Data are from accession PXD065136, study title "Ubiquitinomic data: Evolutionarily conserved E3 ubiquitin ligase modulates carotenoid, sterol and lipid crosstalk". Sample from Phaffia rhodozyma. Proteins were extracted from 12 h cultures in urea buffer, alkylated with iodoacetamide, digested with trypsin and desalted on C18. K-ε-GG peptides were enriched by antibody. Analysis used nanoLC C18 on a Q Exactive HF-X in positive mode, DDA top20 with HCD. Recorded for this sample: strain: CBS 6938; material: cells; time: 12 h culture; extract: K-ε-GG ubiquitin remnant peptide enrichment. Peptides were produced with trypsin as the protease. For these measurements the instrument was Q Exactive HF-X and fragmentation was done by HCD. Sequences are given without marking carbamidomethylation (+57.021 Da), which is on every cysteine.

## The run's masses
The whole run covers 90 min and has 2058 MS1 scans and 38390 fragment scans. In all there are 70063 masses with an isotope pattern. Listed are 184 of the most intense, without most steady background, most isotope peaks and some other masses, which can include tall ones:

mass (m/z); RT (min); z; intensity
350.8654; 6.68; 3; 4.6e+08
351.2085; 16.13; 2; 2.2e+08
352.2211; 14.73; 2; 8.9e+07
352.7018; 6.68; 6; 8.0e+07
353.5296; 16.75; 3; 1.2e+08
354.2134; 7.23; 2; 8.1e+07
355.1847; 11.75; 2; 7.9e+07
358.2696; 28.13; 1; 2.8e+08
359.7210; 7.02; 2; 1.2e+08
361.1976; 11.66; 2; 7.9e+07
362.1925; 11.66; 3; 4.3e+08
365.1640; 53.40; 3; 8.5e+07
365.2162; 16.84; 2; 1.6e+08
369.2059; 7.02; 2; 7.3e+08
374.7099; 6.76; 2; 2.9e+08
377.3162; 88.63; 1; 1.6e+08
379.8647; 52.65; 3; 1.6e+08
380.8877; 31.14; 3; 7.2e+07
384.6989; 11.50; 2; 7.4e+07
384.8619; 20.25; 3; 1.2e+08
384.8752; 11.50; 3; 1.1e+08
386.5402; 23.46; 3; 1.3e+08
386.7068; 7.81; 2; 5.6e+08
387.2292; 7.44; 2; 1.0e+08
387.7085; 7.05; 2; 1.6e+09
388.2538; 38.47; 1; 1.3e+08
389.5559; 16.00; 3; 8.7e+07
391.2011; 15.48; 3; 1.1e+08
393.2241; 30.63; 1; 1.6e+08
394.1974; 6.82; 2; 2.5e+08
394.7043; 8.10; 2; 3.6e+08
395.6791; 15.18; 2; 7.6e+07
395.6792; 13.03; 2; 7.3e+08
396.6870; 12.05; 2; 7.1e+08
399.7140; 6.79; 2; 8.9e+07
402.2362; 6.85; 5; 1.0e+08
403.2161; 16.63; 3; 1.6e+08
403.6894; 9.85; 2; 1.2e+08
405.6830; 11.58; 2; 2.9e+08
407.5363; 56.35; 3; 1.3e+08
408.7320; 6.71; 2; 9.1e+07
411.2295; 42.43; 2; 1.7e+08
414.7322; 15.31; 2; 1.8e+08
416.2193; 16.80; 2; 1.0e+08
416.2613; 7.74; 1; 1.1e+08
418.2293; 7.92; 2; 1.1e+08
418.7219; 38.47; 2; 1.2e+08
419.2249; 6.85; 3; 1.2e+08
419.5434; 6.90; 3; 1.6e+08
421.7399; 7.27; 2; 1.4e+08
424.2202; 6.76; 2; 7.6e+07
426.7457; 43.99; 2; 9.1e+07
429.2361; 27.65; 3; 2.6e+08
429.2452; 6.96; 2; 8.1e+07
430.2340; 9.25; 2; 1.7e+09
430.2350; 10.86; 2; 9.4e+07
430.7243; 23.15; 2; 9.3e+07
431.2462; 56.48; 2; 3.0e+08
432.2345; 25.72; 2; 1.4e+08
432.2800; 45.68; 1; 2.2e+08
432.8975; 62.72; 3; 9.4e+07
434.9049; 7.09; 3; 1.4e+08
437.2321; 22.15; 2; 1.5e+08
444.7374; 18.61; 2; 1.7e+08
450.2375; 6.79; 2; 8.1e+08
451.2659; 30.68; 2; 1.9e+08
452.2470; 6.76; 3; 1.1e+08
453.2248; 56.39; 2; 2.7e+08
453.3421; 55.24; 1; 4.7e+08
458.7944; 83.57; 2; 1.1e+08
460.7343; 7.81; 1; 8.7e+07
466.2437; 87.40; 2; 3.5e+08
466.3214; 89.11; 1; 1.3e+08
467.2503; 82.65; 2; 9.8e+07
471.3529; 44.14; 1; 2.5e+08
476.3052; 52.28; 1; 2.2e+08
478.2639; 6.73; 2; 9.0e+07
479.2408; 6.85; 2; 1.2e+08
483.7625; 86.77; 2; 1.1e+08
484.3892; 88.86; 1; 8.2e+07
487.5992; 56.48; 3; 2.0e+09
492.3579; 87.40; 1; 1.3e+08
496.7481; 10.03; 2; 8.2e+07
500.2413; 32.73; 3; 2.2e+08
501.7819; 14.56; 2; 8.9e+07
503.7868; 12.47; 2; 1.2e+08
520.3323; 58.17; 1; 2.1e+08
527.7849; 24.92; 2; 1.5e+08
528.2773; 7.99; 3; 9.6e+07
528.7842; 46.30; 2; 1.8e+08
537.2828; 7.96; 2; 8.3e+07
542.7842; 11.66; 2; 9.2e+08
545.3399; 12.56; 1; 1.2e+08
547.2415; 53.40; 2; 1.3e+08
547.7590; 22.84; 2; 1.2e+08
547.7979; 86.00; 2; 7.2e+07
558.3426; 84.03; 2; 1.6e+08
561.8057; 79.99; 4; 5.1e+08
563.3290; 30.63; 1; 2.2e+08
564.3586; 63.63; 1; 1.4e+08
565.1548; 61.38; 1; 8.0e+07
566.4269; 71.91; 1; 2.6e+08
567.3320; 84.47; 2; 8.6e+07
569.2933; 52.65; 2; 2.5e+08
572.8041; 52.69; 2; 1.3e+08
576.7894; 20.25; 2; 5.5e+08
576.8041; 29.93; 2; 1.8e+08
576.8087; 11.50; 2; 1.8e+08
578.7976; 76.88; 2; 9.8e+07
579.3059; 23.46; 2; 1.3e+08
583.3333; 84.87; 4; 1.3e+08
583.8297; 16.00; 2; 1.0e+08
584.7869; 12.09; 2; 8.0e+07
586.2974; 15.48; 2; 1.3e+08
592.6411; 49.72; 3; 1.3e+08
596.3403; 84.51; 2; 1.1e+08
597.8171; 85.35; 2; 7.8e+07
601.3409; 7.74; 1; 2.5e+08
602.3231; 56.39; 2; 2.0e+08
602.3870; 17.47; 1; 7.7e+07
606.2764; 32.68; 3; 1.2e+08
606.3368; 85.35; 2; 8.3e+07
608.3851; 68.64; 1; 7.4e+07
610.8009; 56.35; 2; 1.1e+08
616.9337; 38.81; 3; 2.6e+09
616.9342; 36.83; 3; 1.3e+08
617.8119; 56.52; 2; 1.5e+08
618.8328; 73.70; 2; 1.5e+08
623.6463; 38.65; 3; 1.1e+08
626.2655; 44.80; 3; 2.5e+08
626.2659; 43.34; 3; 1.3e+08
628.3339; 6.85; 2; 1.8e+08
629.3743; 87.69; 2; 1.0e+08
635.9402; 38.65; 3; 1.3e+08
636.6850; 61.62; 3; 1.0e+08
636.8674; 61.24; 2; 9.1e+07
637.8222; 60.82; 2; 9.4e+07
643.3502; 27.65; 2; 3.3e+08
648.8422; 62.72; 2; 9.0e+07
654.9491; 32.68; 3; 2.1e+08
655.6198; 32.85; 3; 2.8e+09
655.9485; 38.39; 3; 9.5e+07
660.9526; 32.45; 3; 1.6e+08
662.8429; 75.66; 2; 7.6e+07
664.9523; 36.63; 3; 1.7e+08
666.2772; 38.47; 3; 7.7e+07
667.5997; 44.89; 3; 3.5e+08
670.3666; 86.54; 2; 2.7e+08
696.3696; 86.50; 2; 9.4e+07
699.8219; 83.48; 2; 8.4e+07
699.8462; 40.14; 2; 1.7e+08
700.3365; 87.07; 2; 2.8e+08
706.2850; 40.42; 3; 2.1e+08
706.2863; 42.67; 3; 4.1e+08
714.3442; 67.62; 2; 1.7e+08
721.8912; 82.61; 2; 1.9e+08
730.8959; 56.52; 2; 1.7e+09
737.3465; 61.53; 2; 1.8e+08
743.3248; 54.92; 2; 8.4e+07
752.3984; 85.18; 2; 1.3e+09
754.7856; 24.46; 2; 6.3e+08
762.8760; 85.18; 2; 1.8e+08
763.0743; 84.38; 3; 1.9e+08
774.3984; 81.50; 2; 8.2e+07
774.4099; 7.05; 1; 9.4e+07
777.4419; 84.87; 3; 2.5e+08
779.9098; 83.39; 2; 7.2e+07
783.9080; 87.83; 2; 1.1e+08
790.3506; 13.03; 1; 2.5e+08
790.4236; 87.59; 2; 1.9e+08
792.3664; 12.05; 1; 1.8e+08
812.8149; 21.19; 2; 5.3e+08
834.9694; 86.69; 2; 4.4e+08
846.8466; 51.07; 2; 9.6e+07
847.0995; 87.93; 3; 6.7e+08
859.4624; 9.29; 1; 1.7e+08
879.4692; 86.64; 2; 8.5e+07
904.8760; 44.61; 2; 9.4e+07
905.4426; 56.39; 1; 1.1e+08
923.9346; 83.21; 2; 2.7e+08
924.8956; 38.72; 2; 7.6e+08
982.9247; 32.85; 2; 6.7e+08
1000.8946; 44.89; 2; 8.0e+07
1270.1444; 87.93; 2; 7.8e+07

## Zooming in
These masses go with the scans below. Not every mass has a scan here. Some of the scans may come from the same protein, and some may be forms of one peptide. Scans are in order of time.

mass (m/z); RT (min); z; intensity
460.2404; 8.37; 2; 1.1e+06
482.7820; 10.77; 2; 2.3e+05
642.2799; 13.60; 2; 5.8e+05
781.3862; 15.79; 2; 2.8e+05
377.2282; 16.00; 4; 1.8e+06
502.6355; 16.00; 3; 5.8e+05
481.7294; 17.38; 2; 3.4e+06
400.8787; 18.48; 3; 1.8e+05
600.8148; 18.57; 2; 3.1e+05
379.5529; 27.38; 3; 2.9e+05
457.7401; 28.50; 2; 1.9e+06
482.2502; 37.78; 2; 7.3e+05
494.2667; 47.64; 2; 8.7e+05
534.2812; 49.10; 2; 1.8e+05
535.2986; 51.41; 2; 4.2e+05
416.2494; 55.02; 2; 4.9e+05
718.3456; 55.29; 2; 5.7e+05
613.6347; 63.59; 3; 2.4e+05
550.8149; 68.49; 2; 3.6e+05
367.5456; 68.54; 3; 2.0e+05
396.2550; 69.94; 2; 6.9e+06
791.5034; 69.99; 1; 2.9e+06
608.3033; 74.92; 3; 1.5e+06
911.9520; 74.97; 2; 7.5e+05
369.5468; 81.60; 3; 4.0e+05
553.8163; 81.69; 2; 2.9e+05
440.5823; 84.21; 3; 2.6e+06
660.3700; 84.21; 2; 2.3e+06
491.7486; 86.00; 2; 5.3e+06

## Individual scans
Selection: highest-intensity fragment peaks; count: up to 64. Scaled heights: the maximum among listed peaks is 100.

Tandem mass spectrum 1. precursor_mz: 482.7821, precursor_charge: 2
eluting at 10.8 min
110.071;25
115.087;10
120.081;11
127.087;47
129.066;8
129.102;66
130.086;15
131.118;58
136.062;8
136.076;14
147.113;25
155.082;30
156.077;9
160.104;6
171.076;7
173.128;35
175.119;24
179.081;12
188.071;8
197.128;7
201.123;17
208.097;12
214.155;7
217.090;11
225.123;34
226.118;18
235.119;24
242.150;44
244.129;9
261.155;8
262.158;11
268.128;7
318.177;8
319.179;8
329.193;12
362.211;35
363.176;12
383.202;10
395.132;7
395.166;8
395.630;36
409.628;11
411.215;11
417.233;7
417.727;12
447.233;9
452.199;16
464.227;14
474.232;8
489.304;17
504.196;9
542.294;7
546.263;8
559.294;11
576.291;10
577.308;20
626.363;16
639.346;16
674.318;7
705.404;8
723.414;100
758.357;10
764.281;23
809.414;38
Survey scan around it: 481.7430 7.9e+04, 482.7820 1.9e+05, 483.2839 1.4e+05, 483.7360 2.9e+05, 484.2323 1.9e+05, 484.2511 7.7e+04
Ranking:
* LQPHQTLK: 80%
Fragment assignments: imm H 110.071 | y1-H2O 129.102 | y1-NH3 130.086 | y1 147.113 | a2 214.155 | b2-NH3 225.123 | b2 242.150 | y6++ 362.211 | internal QPH 363.176 | y7-H2O++ 417.233 | y7-NH3++ 417.727 | internal PHQT 464.227 | y4 489.304 | internal PHQTL 577.308 | y5 626.363 | y6-H2O 705.404 | y6 723.414

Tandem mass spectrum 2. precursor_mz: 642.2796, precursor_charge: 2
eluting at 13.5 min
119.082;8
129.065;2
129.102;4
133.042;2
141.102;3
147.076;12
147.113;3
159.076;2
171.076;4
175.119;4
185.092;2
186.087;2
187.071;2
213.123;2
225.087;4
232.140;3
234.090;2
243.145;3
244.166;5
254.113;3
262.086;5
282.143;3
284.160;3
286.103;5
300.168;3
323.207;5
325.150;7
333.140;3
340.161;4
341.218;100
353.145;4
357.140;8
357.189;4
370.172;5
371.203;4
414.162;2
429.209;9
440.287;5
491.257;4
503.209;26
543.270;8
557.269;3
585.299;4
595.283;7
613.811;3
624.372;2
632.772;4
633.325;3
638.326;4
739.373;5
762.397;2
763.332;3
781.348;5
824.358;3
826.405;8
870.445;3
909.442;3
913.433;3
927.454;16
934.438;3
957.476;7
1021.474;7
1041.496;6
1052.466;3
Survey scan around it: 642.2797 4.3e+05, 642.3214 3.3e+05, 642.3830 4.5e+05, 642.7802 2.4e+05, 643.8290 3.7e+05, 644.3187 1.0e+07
Ranking:
* QGICGTCSGTGGK with an M+1 precursor: 45%
Fragment assignments: y1-H2O 129.102 | imm C(cam) 133.042 | y1 147.113 | b2 186.087 | y3-H2O 243.145 | b3-NH3 282.143 | prec-H2O++ 632.772 | y9 824.358

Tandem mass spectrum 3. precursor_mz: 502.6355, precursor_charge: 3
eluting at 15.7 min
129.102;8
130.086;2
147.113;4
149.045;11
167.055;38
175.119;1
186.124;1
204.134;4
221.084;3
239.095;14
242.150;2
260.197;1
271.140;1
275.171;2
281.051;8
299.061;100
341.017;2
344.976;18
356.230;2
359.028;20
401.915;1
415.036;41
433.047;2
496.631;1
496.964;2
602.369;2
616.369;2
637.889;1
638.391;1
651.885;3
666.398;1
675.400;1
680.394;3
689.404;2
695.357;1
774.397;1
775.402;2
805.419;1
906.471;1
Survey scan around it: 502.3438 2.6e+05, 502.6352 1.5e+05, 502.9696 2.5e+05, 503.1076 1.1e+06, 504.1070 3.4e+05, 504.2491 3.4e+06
Ranking:
* RPTRPTKPPSLAGK: 90%
Fragment assignments: y1-H2O 129.102 | y1-NH3 130.086 | y1 147.113 | y2-H2O 186.124 | y2 204.134 | y3 275.171 | prec-H2O+++ 496.631 | prec-NH3+++ 496.964 | b11++ 616.369 | b12++ 651.885 | y13-H2O++ 666.398 | y13++ 675.400 | b13++ 680.394

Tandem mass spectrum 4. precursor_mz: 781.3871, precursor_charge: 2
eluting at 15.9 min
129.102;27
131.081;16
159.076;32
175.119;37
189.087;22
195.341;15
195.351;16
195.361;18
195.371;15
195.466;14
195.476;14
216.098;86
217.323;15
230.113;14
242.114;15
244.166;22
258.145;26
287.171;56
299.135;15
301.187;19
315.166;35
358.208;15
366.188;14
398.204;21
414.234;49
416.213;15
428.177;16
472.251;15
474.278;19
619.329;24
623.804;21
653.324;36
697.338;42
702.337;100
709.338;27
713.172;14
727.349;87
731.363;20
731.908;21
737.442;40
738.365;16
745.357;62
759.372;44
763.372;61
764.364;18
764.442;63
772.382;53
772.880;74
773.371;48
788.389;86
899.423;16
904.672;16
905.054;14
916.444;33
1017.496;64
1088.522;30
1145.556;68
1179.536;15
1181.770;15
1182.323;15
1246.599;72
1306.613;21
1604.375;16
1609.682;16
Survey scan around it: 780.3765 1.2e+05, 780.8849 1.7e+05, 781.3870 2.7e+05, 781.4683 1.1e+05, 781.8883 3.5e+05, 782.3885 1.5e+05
Ranking:
* SAGVTGATQGGTTGGGGPK with an M+1 precursor: 99%
Fragment assignments: y1-H2O 129.102 | a2 131.081 | b2 159.076 | b3 216.098 | internal TGA 230.113 | y2 244.166 | internal GVT 258.145 | a4 287.171 | y3 301.187 | b4 315.166 | y4 358.208 | y9++ 366.188 | b5-H2O 398.204 | b5 416.213 | y6 472.251 | y15++ 623.804 | y9 731.363 | b9 773.371 | y10 788.389 | y11-NH3 899.423 | y11 916.444 | y12 1017.496 | y13 1088.522 | y14 1145.556 | y15 1246.599

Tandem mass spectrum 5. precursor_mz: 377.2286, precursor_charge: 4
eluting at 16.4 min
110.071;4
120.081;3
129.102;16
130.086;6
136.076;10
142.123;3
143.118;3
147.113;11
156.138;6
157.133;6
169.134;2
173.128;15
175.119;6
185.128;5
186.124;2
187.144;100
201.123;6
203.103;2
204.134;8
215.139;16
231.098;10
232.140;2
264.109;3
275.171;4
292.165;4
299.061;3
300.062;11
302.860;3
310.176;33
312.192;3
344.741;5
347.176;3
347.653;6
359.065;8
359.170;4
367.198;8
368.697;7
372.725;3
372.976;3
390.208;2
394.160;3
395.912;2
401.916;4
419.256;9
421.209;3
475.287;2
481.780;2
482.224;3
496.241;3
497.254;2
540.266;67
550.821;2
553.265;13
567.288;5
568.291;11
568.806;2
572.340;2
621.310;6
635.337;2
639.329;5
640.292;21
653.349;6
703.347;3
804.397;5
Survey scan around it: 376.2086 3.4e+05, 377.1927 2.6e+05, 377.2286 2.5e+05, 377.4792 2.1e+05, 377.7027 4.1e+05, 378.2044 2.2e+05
The same neutral mass as scan 3, at another charge. Recurring here: that scan's y1, y2 and y3.
Ranking:
* RPTRPTKPPSLAGK: 90%
Fragment assignments: y1-H2O 129.102 | y1-NH3 130.086 | y1 147.113 | y2-H2O 186.124 | y2 204.134 | y3 275.171 | b8+++ 312.192 | prec-H2O++++ 372.725 | prec-H2O++++ M+1 372.976 | b7++ 419.256 | y5 475.287 | b10-H2O++ 550.821 | y6 572.340
Probable co-eluting peptide: LSADYGK (2+, m/z 377.19): b2 201.123 | y3 367.198 | y4 482.224 | y5 553.265 | y6 640.292

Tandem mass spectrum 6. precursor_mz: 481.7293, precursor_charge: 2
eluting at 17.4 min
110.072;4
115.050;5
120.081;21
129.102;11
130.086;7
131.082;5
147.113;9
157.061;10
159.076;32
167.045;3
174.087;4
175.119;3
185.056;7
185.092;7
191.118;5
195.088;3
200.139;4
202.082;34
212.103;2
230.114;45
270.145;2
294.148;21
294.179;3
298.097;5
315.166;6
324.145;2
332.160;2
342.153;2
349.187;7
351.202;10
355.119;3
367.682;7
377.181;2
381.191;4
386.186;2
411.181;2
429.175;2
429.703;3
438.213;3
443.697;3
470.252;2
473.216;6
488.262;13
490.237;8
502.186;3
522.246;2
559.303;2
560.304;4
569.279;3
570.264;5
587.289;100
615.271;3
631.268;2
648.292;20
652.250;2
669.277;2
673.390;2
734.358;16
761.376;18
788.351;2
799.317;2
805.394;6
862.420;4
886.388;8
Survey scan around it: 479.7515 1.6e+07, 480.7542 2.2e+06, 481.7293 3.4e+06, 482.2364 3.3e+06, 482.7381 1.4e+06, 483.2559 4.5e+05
Ranking:
* SNLCHGFK: 99%
Fragment assignments: imm H 110.072 | imm F 120.081 | y1-H2O 129.102 | y1-NH3 130.086 | y1 147.113 | a2 174.087 | b2-NH3 185.056 | b2 202.082 | y2 294.179 | b3 315.166 | internal HGF 342.153 | y3 351.202 | internal CHG 355.119 | y6++ 381.191 | internal LCH 411.181 | y7-NH3++ 429.703 | y7++ 438.213 | y4-H2O 470.252 | prec-NH3++ 473.216 | y4 488.262 | internal CHGF 502.186 | y5-NH3 631.268 | y5 648.292 | b6-NH3 652.250 | b6 669.277 | y6 761.376 | b7-NH3 799.317

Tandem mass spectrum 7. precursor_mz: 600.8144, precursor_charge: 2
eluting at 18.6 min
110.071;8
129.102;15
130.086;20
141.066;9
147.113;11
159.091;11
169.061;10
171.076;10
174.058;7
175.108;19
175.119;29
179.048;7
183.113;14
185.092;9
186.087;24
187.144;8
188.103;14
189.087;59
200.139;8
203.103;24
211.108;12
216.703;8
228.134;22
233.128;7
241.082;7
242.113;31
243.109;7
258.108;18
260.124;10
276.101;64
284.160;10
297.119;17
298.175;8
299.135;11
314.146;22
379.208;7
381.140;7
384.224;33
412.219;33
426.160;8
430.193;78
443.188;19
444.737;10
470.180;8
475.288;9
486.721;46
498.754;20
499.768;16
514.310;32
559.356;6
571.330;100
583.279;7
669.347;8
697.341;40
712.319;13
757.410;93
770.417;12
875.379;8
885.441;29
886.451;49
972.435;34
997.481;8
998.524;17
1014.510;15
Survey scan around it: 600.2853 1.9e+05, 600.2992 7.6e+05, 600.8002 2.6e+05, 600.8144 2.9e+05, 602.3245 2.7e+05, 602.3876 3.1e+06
Ranking:
* TTIDSAHTNIK: 90%
Fragment assignments: imm H 110.071 | y1-H2O 129.102 | y1-NH3 130.086 | y1 147.113 | a2 175.108 | b2-H2O 185.092 | b2 203.103 | b3-H2O 298.175 | y4 475.288 | y9++ 499.768 | y7 770.417 | y8 885.441 | y9 998.524

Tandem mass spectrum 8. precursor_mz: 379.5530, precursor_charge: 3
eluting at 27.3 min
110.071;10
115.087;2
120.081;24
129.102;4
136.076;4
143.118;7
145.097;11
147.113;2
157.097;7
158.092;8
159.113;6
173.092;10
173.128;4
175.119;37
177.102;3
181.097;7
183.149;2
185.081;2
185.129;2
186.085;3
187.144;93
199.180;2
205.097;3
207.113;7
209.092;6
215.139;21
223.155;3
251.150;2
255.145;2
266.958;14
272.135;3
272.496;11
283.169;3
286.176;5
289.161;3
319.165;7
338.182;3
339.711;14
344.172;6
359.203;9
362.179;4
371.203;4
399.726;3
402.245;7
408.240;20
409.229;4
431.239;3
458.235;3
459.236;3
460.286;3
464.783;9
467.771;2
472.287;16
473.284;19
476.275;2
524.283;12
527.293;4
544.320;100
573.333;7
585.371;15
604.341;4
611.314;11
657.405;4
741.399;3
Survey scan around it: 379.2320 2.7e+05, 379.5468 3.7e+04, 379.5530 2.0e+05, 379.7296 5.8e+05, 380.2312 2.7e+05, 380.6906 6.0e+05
Ranking:
* (pyro)-QPIHIRPHR: 90%
Fragment assignments: imm H 110.071 | y1-NH3 158.092 | y1 175.119 | a2 181.097 | b2 209.092 | y6+++ 272.496 | y4++ 283.169 | y5++ 339.711 | y6-NH3++ 399.726 | y6++ 408.240 | y3 409.229 | a4 431.239 | b4 459.236 | y7++ 464.783

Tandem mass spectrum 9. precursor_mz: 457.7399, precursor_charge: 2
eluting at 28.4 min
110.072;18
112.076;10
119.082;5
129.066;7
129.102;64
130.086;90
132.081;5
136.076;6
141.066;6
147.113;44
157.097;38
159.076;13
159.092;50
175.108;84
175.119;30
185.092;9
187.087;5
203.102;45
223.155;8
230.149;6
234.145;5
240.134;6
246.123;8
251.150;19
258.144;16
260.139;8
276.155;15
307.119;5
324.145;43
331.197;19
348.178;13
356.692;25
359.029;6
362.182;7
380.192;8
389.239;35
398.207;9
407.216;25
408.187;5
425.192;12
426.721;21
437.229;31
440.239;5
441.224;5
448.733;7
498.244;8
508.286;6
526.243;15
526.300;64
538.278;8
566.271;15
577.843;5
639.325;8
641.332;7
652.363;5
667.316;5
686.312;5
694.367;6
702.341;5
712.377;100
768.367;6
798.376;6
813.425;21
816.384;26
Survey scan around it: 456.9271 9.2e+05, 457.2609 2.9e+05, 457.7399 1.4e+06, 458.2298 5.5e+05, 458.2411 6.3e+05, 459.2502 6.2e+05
Ranking:
* TTWHIEK: 99%
Fragment assignments: imm H 110.072 | y1-H2O 129.102 | y1-NH3 130.086 | y1 147.113 | imm W 159.092 | a2 175.108 | b2-H2O 185.092 | b2 203.102 | internal HI-CO 223.155 | internal HI 251.150 | y2-H2O 258.144 | y2 276.155 | internal WH 324.145 | y5-NH3++ 348.178 | y5++ 356.692 | internal HIE-H2O 362.182 | internal HIE 380.192 | y3 389.239 | y6-H2O++ 398.207 | y6++ 407.216 | internal TWH 425.192 | internal WHI 437.229 | prec-H2O++ 448.733 | a4 498.244 | y4-H2O 508.286 | b4 526.243 | y4 526.300 | internal TWHI 538.278 | internal WHIE 566.271 | b5 639.325 | y5-H2O 694.367 | y5 712.377 | b6 768.367 | y6 813.425

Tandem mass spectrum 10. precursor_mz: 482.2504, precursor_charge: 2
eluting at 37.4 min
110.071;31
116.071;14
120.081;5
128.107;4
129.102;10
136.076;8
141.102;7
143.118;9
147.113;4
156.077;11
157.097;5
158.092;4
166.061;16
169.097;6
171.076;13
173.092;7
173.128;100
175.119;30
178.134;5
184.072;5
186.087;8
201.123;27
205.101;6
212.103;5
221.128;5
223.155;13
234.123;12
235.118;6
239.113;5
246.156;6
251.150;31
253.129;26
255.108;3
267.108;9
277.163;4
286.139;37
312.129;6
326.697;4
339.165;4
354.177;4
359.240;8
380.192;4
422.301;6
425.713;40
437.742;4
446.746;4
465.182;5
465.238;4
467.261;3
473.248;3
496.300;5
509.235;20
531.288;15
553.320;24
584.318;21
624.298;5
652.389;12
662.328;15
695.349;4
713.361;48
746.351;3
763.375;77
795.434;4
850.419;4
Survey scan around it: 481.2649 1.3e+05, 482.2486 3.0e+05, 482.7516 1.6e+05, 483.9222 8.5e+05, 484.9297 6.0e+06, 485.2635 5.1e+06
Ranking:
* TVTMNLER: 98%
Fragment assignments: y1-NH3 158.092 | a2 173.128 | y1 175.119 | b2 201.123 | prec-H2O++ 473.248 | y4 531.288 | y5 662.328 | y6-NH3 746.351 | y6 763.375

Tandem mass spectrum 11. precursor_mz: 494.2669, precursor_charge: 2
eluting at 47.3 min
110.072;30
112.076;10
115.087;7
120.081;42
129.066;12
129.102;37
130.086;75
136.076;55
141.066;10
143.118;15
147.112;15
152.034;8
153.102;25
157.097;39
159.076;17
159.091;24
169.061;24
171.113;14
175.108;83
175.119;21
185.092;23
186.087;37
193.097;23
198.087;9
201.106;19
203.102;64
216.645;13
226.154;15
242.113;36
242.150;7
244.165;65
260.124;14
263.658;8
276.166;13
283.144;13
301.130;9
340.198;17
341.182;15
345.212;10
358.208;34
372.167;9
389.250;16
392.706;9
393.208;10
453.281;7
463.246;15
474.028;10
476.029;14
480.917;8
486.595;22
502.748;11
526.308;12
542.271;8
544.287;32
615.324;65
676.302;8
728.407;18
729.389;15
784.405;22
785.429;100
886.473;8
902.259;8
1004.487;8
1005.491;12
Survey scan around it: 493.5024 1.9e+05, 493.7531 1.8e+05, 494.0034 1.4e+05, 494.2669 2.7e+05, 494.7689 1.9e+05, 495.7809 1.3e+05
Ranking:
* TTGLAWNPK: 99%
Fragment assignments: y1-H2O 129.102 | y1-NH3 130.086 | internal TG-H2O 141.066 | internal GL-CO 143.118 | y1 147.112 | internal TG 159.076 | imm W 159.091 | internal GL 171.113 | a2 175.108 | b2-H2O 185.092 | b2 203.102 | y2-H2O 226.154 | b3-H2O 242.113 | internal GLA 242.150 | y2 244.165 | b3 260.124 | internal WN 301.130 | y3-H2O 340.198 | y3-NH3 341.182 | y3 358.208 | internal AWN 372.167 | y4 544.287 | y5 615.324 | y6 728.407 | y7 785.429 | y8 886.473

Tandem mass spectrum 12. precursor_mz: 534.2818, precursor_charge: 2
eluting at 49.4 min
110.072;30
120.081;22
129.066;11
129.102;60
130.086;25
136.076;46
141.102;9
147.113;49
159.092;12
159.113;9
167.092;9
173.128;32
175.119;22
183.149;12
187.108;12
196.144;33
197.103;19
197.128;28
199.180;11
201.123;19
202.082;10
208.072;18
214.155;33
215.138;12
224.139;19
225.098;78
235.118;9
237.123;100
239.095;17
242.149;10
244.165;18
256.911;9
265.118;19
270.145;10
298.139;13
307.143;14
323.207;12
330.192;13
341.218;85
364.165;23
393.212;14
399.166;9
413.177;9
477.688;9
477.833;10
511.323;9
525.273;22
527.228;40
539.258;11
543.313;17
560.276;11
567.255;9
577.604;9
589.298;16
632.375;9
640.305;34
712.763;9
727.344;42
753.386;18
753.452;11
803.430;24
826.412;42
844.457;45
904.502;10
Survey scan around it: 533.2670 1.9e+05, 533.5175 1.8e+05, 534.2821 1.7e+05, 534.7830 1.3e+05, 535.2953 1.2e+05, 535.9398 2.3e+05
Ranking:
* QIVSIYGCK: 99%
Fragment assignments: y1-H2O 129.102 | y1-NH3 130.086 | imm Y 136.076 | y1 147.113 | a2 214.155 | b2-H2O 224.139 | b2 242.149 | y2 307.143 | b3-H2O 323.207 | b3 341.218 | y3 364.165 | prec-H2O++ 525.273 | y4 527.228 | y5 640.305 | y6 727.344 | y7 826.412

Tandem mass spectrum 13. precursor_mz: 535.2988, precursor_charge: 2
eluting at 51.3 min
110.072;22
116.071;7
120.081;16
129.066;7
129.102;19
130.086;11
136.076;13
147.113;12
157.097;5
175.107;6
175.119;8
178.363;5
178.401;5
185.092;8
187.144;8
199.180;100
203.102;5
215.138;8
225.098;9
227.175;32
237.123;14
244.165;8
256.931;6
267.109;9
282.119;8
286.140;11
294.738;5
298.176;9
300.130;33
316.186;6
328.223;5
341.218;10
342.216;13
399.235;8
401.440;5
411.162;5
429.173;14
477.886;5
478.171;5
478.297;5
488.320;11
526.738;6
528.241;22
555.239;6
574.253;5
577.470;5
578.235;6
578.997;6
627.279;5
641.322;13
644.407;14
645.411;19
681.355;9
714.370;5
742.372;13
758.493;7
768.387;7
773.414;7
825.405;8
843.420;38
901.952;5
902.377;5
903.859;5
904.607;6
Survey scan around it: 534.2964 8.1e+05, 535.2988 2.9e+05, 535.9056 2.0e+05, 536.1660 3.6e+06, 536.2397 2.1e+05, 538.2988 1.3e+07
Ranking:
* LITTIVEHSG: 99%
Fragment assignments: imm H 110.072 | internal TT-CO 175.107 | internal TT-H2O 185.092 | internal IT-CO 187.144 | a2 199.180 | internal TT 203.102 | internal IT 215.138 | internal HS 225.098 | b2 227.175 | internal EH 267.109 | y3-H2O 282.119 | internal ITT-H2O 298.176 | y3 300.130 | internal ITT 316.186 | b3 328.223 | y4-H2O 411.162 | y4 429.173 | y5 528.241 | y6 641.322 | y7 742.372 | y8-H2O 825.405 | y8 843.420

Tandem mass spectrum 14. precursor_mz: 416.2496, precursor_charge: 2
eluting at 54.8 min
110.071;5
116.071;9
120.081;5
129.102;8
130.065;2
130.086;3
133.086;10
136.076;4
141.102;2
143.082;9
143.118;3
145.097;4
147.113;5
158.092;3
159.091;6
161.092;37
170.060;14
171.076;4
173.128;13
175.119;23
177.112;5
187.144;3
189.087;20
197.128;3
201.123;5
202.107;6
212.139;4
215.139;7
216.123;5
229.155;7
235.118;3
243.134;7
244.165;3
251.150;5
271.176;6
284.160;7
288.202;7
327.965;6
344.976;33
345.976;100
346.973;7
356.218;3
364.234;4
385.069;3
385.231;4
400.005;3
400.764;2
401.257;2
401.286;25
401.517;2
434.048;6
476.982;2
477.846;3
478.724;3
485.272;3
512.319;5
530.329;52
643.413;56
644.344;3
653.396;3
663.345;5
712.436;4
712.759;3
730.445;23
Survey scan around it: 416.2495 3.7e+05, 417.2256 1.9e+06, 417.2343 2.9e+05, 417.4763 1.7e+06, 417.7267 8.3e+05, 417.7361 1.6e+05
Ranking:
* TSLEILR: 99%
Fragment assignments: y1-NH3 158.092 | a2 161.092 | b2-H2O 171.076 | internal SL-CO 173.128 | y1 175.119 | b2 189.087 | internal SL 201.123 | internal LE-CO 215.139 | internal LE 243.134 | y2-NH3 271.176 | b3-H2O 284.160 | y2 288.202 | internal LEI 356.218 | y3 401.286 | y4-H2O 512.319 | y4 530.329 | y5 643.413 | y6-H2O 712.436 | y6 730.445

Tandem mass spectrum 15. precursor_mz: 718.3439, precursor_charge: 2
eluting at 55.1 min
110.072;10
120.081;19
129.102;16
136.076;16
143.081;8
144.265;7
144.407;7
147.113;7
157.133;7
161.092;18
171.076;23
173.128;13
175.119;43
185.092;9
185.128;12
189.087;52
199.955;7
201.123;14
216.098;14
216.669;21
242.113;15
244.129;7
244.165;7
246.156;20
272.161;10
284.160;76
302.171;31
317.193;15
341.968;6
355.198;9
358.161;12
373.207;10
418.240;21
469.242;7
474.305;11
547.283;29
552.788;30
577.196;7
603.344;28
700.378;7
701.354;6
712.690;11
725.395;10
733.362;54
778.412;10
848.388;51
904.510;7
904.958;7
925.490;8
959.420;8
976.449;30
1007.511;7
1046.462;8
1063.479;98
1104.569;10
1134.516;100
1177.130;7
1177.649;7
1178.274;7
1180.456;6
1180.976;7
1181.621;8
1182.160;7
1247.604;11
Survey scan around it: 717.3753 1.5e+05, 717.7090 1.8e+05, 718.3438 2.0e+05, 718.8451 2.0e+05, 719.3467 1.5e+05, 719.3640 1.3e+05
Ranking:
* TSIASQDWETAAR: 99%
Fragment assignments: internal AA 143.081 | internal IA-CO 157.133 | a2 161.092 | b2-H2O 171.076 | internal SI-CO 173.128 | y1 175.119 | internal IA 185.128 | b2 189.087 | internal SI 201.123 | internal SQ 216.098 | internal TAA 244.129 | y2 246.156 | internal SIA 272.161 | b3-H2O 284.160 | b3 302.171 | y3 317.193 | b4-H2O 355.198 | b4 373.207 | y4 418.240 | y5 547.283 | y6 733.362 | y7 848.388 | y8-NH3 959.420 | y8 976.449 | y9-NH3 1046.462 | y9 1063.479 | y10 1134.516 | y11 1247.604

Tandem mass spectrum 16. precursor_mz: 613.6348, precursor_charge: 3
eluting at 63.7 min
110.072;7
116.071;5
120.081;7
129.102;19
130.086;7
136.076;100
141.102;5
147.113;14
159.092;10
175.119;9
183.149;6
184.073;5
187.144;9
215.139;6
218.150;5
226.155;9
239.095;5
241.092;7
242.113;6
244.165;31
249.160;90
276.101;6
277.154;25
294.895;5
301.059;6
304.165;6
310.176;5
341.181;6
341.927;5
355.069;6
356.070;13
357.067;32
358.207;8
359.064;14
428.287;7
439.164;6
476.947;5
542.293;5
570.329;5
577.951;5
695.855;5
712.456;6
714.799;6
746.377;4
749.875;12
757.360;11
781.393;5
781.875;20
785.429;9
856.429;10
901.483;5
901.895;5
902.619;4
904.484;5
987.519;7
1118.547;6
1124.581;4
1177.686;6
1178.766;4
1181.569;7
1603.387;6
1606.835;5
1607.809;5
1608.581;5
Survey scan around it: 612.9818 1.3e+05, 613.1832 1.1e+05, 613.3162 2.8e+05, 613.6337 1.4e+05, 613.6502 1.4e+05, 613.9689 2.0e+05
Relative to scan 11, the neutral mass is about 851.36 Da heavier. The peaks in common include that scan's y1, y2, y3 and y7.
Ranking:
* YIM(ox)QYHTTGLAWNPK: 99%
Fragment assignments: imm H 110.072 | y1-H2O 129.102 | y1-NH3 130.086 | imm Y 136.076 | y1 147.113 | imm W 159.092 | y2-H2O 226.155 | y2 244.165 | a2 249.160 | internal M(ox)Q 276.101 | b2 277.154 | y3-NH3 341.181 | y3 358.207 | internal M(ox)QY 439.164 | y13-CH4SO++ 749.875 | y13++ 781.875 | y7 785.429 | y9 987.519 | y10 1124.581

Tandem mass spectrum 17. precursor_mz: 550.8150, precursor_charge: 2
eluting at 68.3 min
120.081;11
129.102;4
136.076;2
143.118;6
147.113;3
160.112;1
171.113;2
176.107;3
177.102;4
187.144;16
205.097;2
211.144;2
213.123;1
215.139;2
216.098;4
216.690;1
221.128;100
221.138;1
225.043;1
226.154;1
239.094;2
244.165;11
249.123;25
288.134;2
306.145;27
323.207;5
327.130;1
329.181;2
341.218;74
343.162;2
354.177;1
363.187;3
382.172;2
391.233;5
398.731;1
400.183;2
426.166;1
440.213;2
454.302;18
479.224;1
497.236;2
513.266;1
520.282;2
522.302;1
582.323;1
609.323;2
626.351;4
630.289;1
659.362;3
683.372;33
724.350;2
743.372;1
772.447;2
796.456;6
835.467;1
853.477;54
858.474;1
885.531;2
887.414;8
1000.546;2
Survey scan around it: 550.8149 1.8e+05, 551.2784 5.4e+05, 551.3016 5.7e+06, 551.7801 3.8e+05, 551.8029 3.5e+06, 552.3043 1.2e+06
Ranking:
* SQLLHIFSR: 90%
Fragment assignments: imm F 120.081 | b2 216.098 | b3 329.181 | y4 522.302 | y5 659.362 | y6 772.447 | y7 885.531
Probable co-eluting peptide: TFGIGGDLPPK (2+, m/z 551.30): y1 147.113 | y2 244.165 | b2 249.123 | b3 306.145 | y3 341.218 | y4 454.302 | y6 626.351 | y7 683.372 | y8 796.456 | y9 853.477 | y10 1000.546

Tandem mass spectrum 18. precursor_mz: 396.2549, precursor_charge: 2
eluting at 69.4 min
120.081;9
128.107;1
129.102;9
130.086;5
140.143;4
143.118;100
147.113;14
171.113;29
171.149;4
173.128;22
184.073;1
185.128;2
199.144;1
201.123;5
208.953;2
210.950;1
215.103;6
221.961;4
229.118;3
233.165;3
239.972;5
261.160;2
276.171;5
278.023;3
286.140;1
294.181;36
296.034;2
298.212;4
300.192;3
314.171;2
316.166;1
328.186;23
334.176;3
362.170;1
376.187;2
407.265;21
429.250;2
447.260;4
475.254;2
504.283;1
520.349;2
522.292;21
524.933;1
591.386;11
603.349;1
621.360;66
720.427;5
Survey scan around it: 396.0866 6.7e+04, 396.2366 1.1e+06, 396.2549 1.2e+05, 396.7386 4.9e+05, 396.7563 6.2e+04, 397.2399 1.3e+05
Ranking:
* TVALLFK: 75%
* SIALLFK: 10%
More than one peptide fits the precursor and some of the fragments.
Fragment assignments (best match): imm F 120.081 | y1-H2O 129.102 | y1-NH3 130.086 | y1 147.113 | a2 173.128 | b2 201.123 | y2-H2O 276.171 | y2 294.181 | internal ALL 298.212 | y3 407.265 | y4 520.349 | y5 591.386

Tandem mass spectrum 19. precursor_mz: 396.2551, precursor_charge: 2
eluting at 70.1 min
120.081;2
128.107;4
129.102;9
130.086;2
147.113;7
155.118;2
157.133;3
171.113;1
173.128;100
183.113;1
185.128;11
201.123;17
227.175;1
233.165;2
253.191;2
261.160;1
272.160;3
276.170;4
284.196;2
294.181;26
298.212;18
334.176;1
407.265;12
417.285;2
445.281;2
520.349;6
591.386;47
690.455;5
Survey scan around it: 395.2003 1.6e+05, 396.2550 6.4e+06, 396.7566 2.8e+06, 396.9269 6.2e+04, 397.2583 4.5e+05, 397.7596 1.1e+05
Ranking:
* TVALLFK: 95%
Fragment assignments: imm F 120.081 | y1-H2O 129.102 | y1-NH3 130.086 | y1 147.113 | internal AL-CO 157.133 | internal VA 171.113 | a2 173.128 | b2-H2O 183.113 | internal AL 185.128 | b2 201.123 | internal LL 227.175 | internal LF-CO 233.165 | internal LF 261.160 | b3 272.160 | y2-H2O 276.170 | internal VAL 284.196 | y2 294.181 | internal ALL 298.212 | y3 407.265 | internal ALLF 445.281 | y4 520.349 | y5 591.386 | y6 690.455

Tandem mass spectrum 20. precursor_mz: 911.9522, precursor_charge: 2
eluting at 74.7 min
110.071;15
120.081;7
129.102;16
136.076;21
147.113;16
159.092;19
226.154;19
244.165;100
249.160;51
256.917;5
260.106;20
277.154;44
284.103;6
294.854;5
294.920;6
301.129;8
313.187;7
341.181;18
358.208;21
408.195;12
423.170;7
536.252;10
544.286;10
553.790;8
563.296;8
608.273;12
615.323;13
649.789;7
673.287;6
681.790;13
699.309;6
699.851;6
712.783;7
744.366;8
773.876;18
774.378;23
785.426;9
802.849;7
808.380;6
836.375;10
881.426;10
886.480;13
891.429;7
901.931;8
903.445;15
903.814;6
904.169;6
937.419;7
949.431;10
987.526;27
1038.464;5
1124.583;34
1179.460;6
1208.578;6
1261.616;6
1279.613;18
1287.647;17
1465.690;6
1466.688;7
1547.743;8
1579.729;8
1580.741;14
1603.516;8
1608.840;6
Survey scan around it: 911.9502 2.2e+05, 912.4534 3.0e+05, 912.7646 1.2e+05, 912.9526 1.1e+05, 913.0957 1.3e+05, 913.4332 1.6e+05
Compared with scan 16, the neutral mass is about 15.99 Da lighter. The peaks in common include scan 16's b2, y1, y2, y3, y7, y9 and y10. Shifted by that mass, divided by the ion's charge: scan 16's y13++ to 773.876.
Ranking:
* YIMQYHTTGLAWNPK: 99%
Fragment assignments: imm H 110.071 | y1-H2O 129.102 | imm Y 136.076 | y1 147.113 | imm W 159.092 | y2-H2O 226.154 | y2 244.165 | a2 249.160 | internal MQ 260.106 | b2 277.154 | internal YH 301.129 | y3-NH3 341.181 | y3 358.208 | b3 408.195 | internal MQY 423.170 | b4 536.252 | y4 544.286 | y10-H2O++ 553.790 | y5 615.323 | y13++ 773.876 | y13++ M+1 774.378 | y7 785.426 | a6 808.380 | b6 836.375 | y8 886.480 | prec-NH3++ 903.445 | b7 937.419 | y9 987.526 | b8 1038.464 | y10 1124.583 | b10 1208.578 | b11 1279.613 | y11 1287.647 | b12 1465.690 | b12 M+1 1466.688 | b13 1579.729 | b13 M+1 1580.741

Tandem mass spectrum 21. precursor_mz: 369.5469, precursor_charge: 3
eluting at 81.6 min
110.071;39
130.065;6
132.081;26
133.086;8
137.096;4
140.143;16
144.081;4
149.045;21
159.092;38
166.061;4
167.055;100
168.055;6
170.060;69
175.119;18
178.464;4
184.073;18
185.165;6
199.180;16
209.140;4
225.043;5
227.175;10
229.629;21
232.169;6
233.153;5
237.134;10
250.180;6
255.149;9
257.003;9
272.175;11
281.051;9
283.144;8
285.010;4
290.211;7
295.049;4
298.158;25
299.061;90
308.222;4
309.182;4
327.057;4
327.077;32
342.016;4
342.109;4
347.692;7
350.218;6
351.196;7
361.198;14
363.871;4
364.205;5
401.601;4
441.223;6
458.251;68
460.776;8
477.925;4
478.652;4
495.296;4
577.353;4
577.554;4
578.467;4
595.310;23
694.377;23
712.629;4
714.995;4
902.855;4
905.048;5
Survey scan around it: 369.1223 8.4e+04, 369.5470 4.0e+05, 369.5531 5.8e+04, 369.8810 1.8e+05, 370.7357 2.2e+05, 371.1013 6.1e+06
Ranking:
* WLIVHPWR: 99%
Fragment assignments: imm H 110.071 | imm W 159.092 | y1 175.119 | y3++ 229.629 | a2 272.175 | y4++ 298.158 | y5++ 347.692 | internal IVH 350.218 | y2 361.198 | prec-NH3+++ 363.871 | prec-NH3+++ M+1 364.205 | y3-NH3 441.223 | y3 458.251 | y7++ 460.776 | y4 595.310 | y5 694.377

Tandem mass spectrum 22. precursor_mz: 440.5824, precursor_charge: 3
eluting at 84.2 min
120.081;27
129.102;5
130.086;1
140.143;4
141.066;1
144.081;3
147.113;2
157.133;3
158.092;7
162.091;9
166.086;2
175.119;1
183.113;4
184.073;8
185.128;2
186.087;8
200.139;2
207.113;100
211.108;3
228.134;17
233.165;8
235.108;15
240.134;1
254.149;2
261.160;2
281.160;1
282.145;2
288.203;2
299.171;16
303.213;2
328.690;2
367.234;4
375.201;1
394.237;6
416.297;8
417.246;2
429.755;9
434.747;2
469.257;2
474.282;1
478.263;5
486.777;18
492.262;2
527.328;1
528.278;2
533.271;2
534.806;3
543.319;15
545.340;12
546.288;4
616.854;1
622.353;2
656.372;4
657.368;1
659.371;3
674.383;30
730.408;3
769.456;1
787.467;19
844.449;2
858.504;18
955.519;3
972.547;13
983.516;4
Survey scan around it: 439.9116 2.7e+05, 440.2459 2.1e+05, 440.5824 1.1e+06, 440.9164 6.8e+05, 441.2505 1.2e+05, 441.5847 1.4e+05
Ranking:
* SFINALEELRK: 99%
Fragment assignments: imm F 120.081 | y1-H2O 129.102 | y1-NH3 130.086 | y1 147.113 | internal AL-CO 157.133 | internal NA-CO 158.092 | internal AL 185.128 | internal NA 186.087 | y3-NH3++ 200.139 | a2 207.113 | internal IN 228.134 | internal FI-CO 233.165 | b2 235.108 | internal FI 261.160 | internal INA 299.171 | y2 303.213 | y5-H2O++ 328.690 | internal FIN 375.201 | y6++ 394.237 | y3 416.297 | y7++ 429.755 | y8-NH3++ 478.263 | y8++ 486.777 | y4-H2O 527.328 | internal EELR 528.278 | b5 533.271 | y9-NH3++ 534.806 | y9++ 543.319 | y4 545.340 | y10++ 616.854 | y5-H2O 656.372 | y5 674.383 | y6-H2O 769.456 | y6 787.467 | y7 858.504 | y8-NH3 955.519 | y8 972.547

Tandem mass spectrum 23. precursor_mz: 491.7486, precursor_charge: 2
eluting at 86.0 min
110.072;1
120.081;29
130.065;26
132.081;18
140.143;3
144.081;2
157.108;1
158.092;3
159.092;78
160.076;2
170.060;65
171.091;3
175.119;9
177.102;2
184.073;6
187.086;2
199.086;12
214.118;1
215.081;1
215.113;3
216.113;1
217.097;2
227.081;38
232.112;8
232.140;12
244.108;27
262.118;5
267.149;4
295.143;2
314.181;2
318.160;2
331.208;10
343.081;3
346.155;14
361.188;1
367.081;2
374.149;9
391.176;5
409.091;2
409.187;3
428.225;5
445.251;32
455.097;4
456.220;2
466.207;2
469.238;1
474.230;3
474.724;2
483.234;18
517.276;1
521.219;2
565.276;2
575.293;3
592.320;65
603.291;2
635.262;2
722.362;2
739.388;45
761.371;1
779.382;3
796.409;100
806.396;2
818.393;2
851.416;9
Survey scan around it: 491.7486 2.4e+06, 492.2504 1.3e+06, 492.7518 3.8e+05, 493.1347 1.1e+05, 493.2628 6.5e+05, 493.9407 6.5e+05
Ranking:
* WGFFNVGR: 99%
Fragment assignments: imm F 120.081 | y1-H2O 157.108 | y1-NH3 158.092 | imm W 159.092 | y1 175.119 | internal NV 214.118 | y2-NH3 215.113 | a2 216.113 | y2 232.140 | b2 244.108 | internal FN 262.118 | internal FF-CO 267.149 | internal FF 295.143 | y3-NH3 314.181 | y3 331.208 | internal FNV 361.188 | b3 391.176 | internal FFN 409.187 | y4-NH3 428.225 | y4 445.251 | internal GFFN 466.207 | prec-NH3++ 483.234 | y5-NH3 575.293 | y5 592.320 | b5-NH3 635.262 | y6-NH3 722.362 | y6 739.388 | y7-NH3 779.382 | y7 796.409

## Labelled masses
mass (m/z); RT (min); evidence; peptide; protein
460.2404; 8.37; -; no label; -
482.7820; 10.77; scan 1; LQPHQTLK (uncertain); -domain-containing protein (A0A0F7SVY1), if the peptide is right
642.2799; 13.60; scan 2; QGICGTCSGTGGK with an M+1 precursor (only a guess); -domain-containing protein (A0A0F7SVY1), if the peptide is right
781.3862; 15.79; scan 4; SAGVTGATQGGTTGGGGPK with an M+1 precursor; Conserved oligomeric Golgi complex subunit 4 (A0A0F7SR82)
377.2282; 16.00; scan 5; RPTRPTKPPSLAGK; Adenylyl cyclase-associated protein (A0A0F7ST07)
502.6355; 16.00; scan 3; RPTRPTKPPSLAGK; Adenylyl cyclase-associated protein (A0A0F7ST07)
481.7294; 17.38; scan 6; SNLCHGFK; Mitochondrial/chloroplast ribosomal protein L15/L10 (A0A0F7SFF3)
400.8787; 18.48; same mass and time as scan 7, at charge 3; TTIDSAHTNIK; Conserved oligomeric Golgi complex subunit 4 (A0A0F7SR82)
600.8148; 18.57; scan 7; TTIDSAHTNIK; Conserved oligomeric Golgi complex subunit 4 (A0A0F7SR82)
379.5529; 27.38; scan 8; (pyro)-QPIHIRPHR; Mitochondrial/chloroplast ribosomal protein L15/L10 (A0A0F7SFF3)
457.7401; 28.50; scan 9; TTWHIEK; -domain-containing protein (A0A0F7SVY1)
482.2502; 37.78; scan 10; TVTMNLER; -domain-containing protein (A0A0F7SVY1)
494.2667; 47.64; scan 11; TTGLAWNPK; Adenylyl cyclase-associated protein (A0A0F7ST07)
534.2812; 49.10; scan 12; QIVSIYGCK; Adenylyl cyclase-associated protein (A0A0F7ST07)
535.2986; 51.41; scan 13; LITTIVEHSG; Adenylyl cyclase-associated protein (A0A0F7ST07)
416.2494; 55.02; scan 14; TSLEILR; Conserved oligomeric Golgi complex subunit 4 (A0A0F7SR82)
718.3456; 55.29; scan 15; TSIASQDWETAAR; Conserved oligomeric Golgi complex subunit 4 (A0A0F7SR82)
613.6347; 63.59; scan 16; YIM(ox)QYHTTGLAWNPK; Adenylyl cyclase-associated protein (A0A0F7ST07)
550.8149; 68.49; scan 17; SQLLHIFSR; Conserved oligomeric Golgi complex subunit 4 (A0A0F7SR82)
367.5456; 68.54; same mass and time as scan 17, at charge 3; SQLLHIFSR; Conserved oligomeric Golgi complex subunit 4 (A0A0F7SR82)
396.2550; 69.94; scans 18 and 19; TVALLFK; Adenylyl cyclase-associated protein (A0A0F7ST07)
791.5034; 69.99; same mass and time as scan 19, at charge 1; TVALLFK; Adenylyl cyclase-associated protein (A0A0F7ST07)
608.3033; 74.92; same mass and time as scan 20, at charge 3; YIMQYHTTGLAWNPK; Adenylyl cyclase-associated protein (A0A0F7ST07)
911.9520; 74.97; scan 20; YIMQYHTTGLAWNPK; Adenylyl cyclase-associated protein (A0A0F7ST07)
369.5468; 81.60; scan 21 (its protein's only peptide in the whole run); WLIVHPWR; Terpene cyclase/mutase family member (A0A0F7SSB6) (rests on one peptide)
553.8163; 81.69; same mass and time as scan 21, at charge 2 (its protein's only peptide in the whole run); WLIVHPWR; Terpene cyclase/mutase family member (A0A0F7SSB6) (rests on one peptide)
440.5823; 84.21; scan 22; SFINALEELRK; Adenylyl cyclase-associated protein (A0A0F7ST07)
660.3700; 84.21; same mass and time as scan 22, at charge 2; SFINALEELRK; Adenylyl cyclase-associated protein (A0A0F7ST07)
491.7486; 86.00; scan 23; WGFFNVGR; Mitochondrial/chloroplast ribosomal protein L15/L10 (A0A0F7SFF3)

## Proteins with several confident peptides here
- Scans 3, 5, 11, 12, 13, 16, 19, 20 and 22: 7 peptides of Adenylyl cyclase-associated protein (A0A0F7ST07, Phaffia rhodozyma). These scans cover residues 111-117, 221-246, 330-343, 375-383 and 498-507 of its 507 residues. Scan 18 may belong here too.
- Scans 4, 7, 14, 15 and 17: 5 peptides of Conserved oligomeric Golgi complex subunit 4 (A0A0F7SR82, Phaffia rhodozyma). These scans cover residues 55-65, 146-165, 205-213 and 572-590 of its 832 residues.
- Scans 6, 8 and 23: 3 peptides of Mitochondrial/chloroplast ribosomal protein L15/L10 (A0A0F7SFF3, Phaffia rhodozyma). These scans cover residues 98-105, 139-146 and 163-171 of its 260 residues.
- Scans 9 and 10: 2 peptides of -domain-containing protein (A0A0F7SVY1, Phaffia rhodozyma). These scans cover residues 44-51 and 130-136 of its 358 residues. Scans 1 and 2 may belong here too.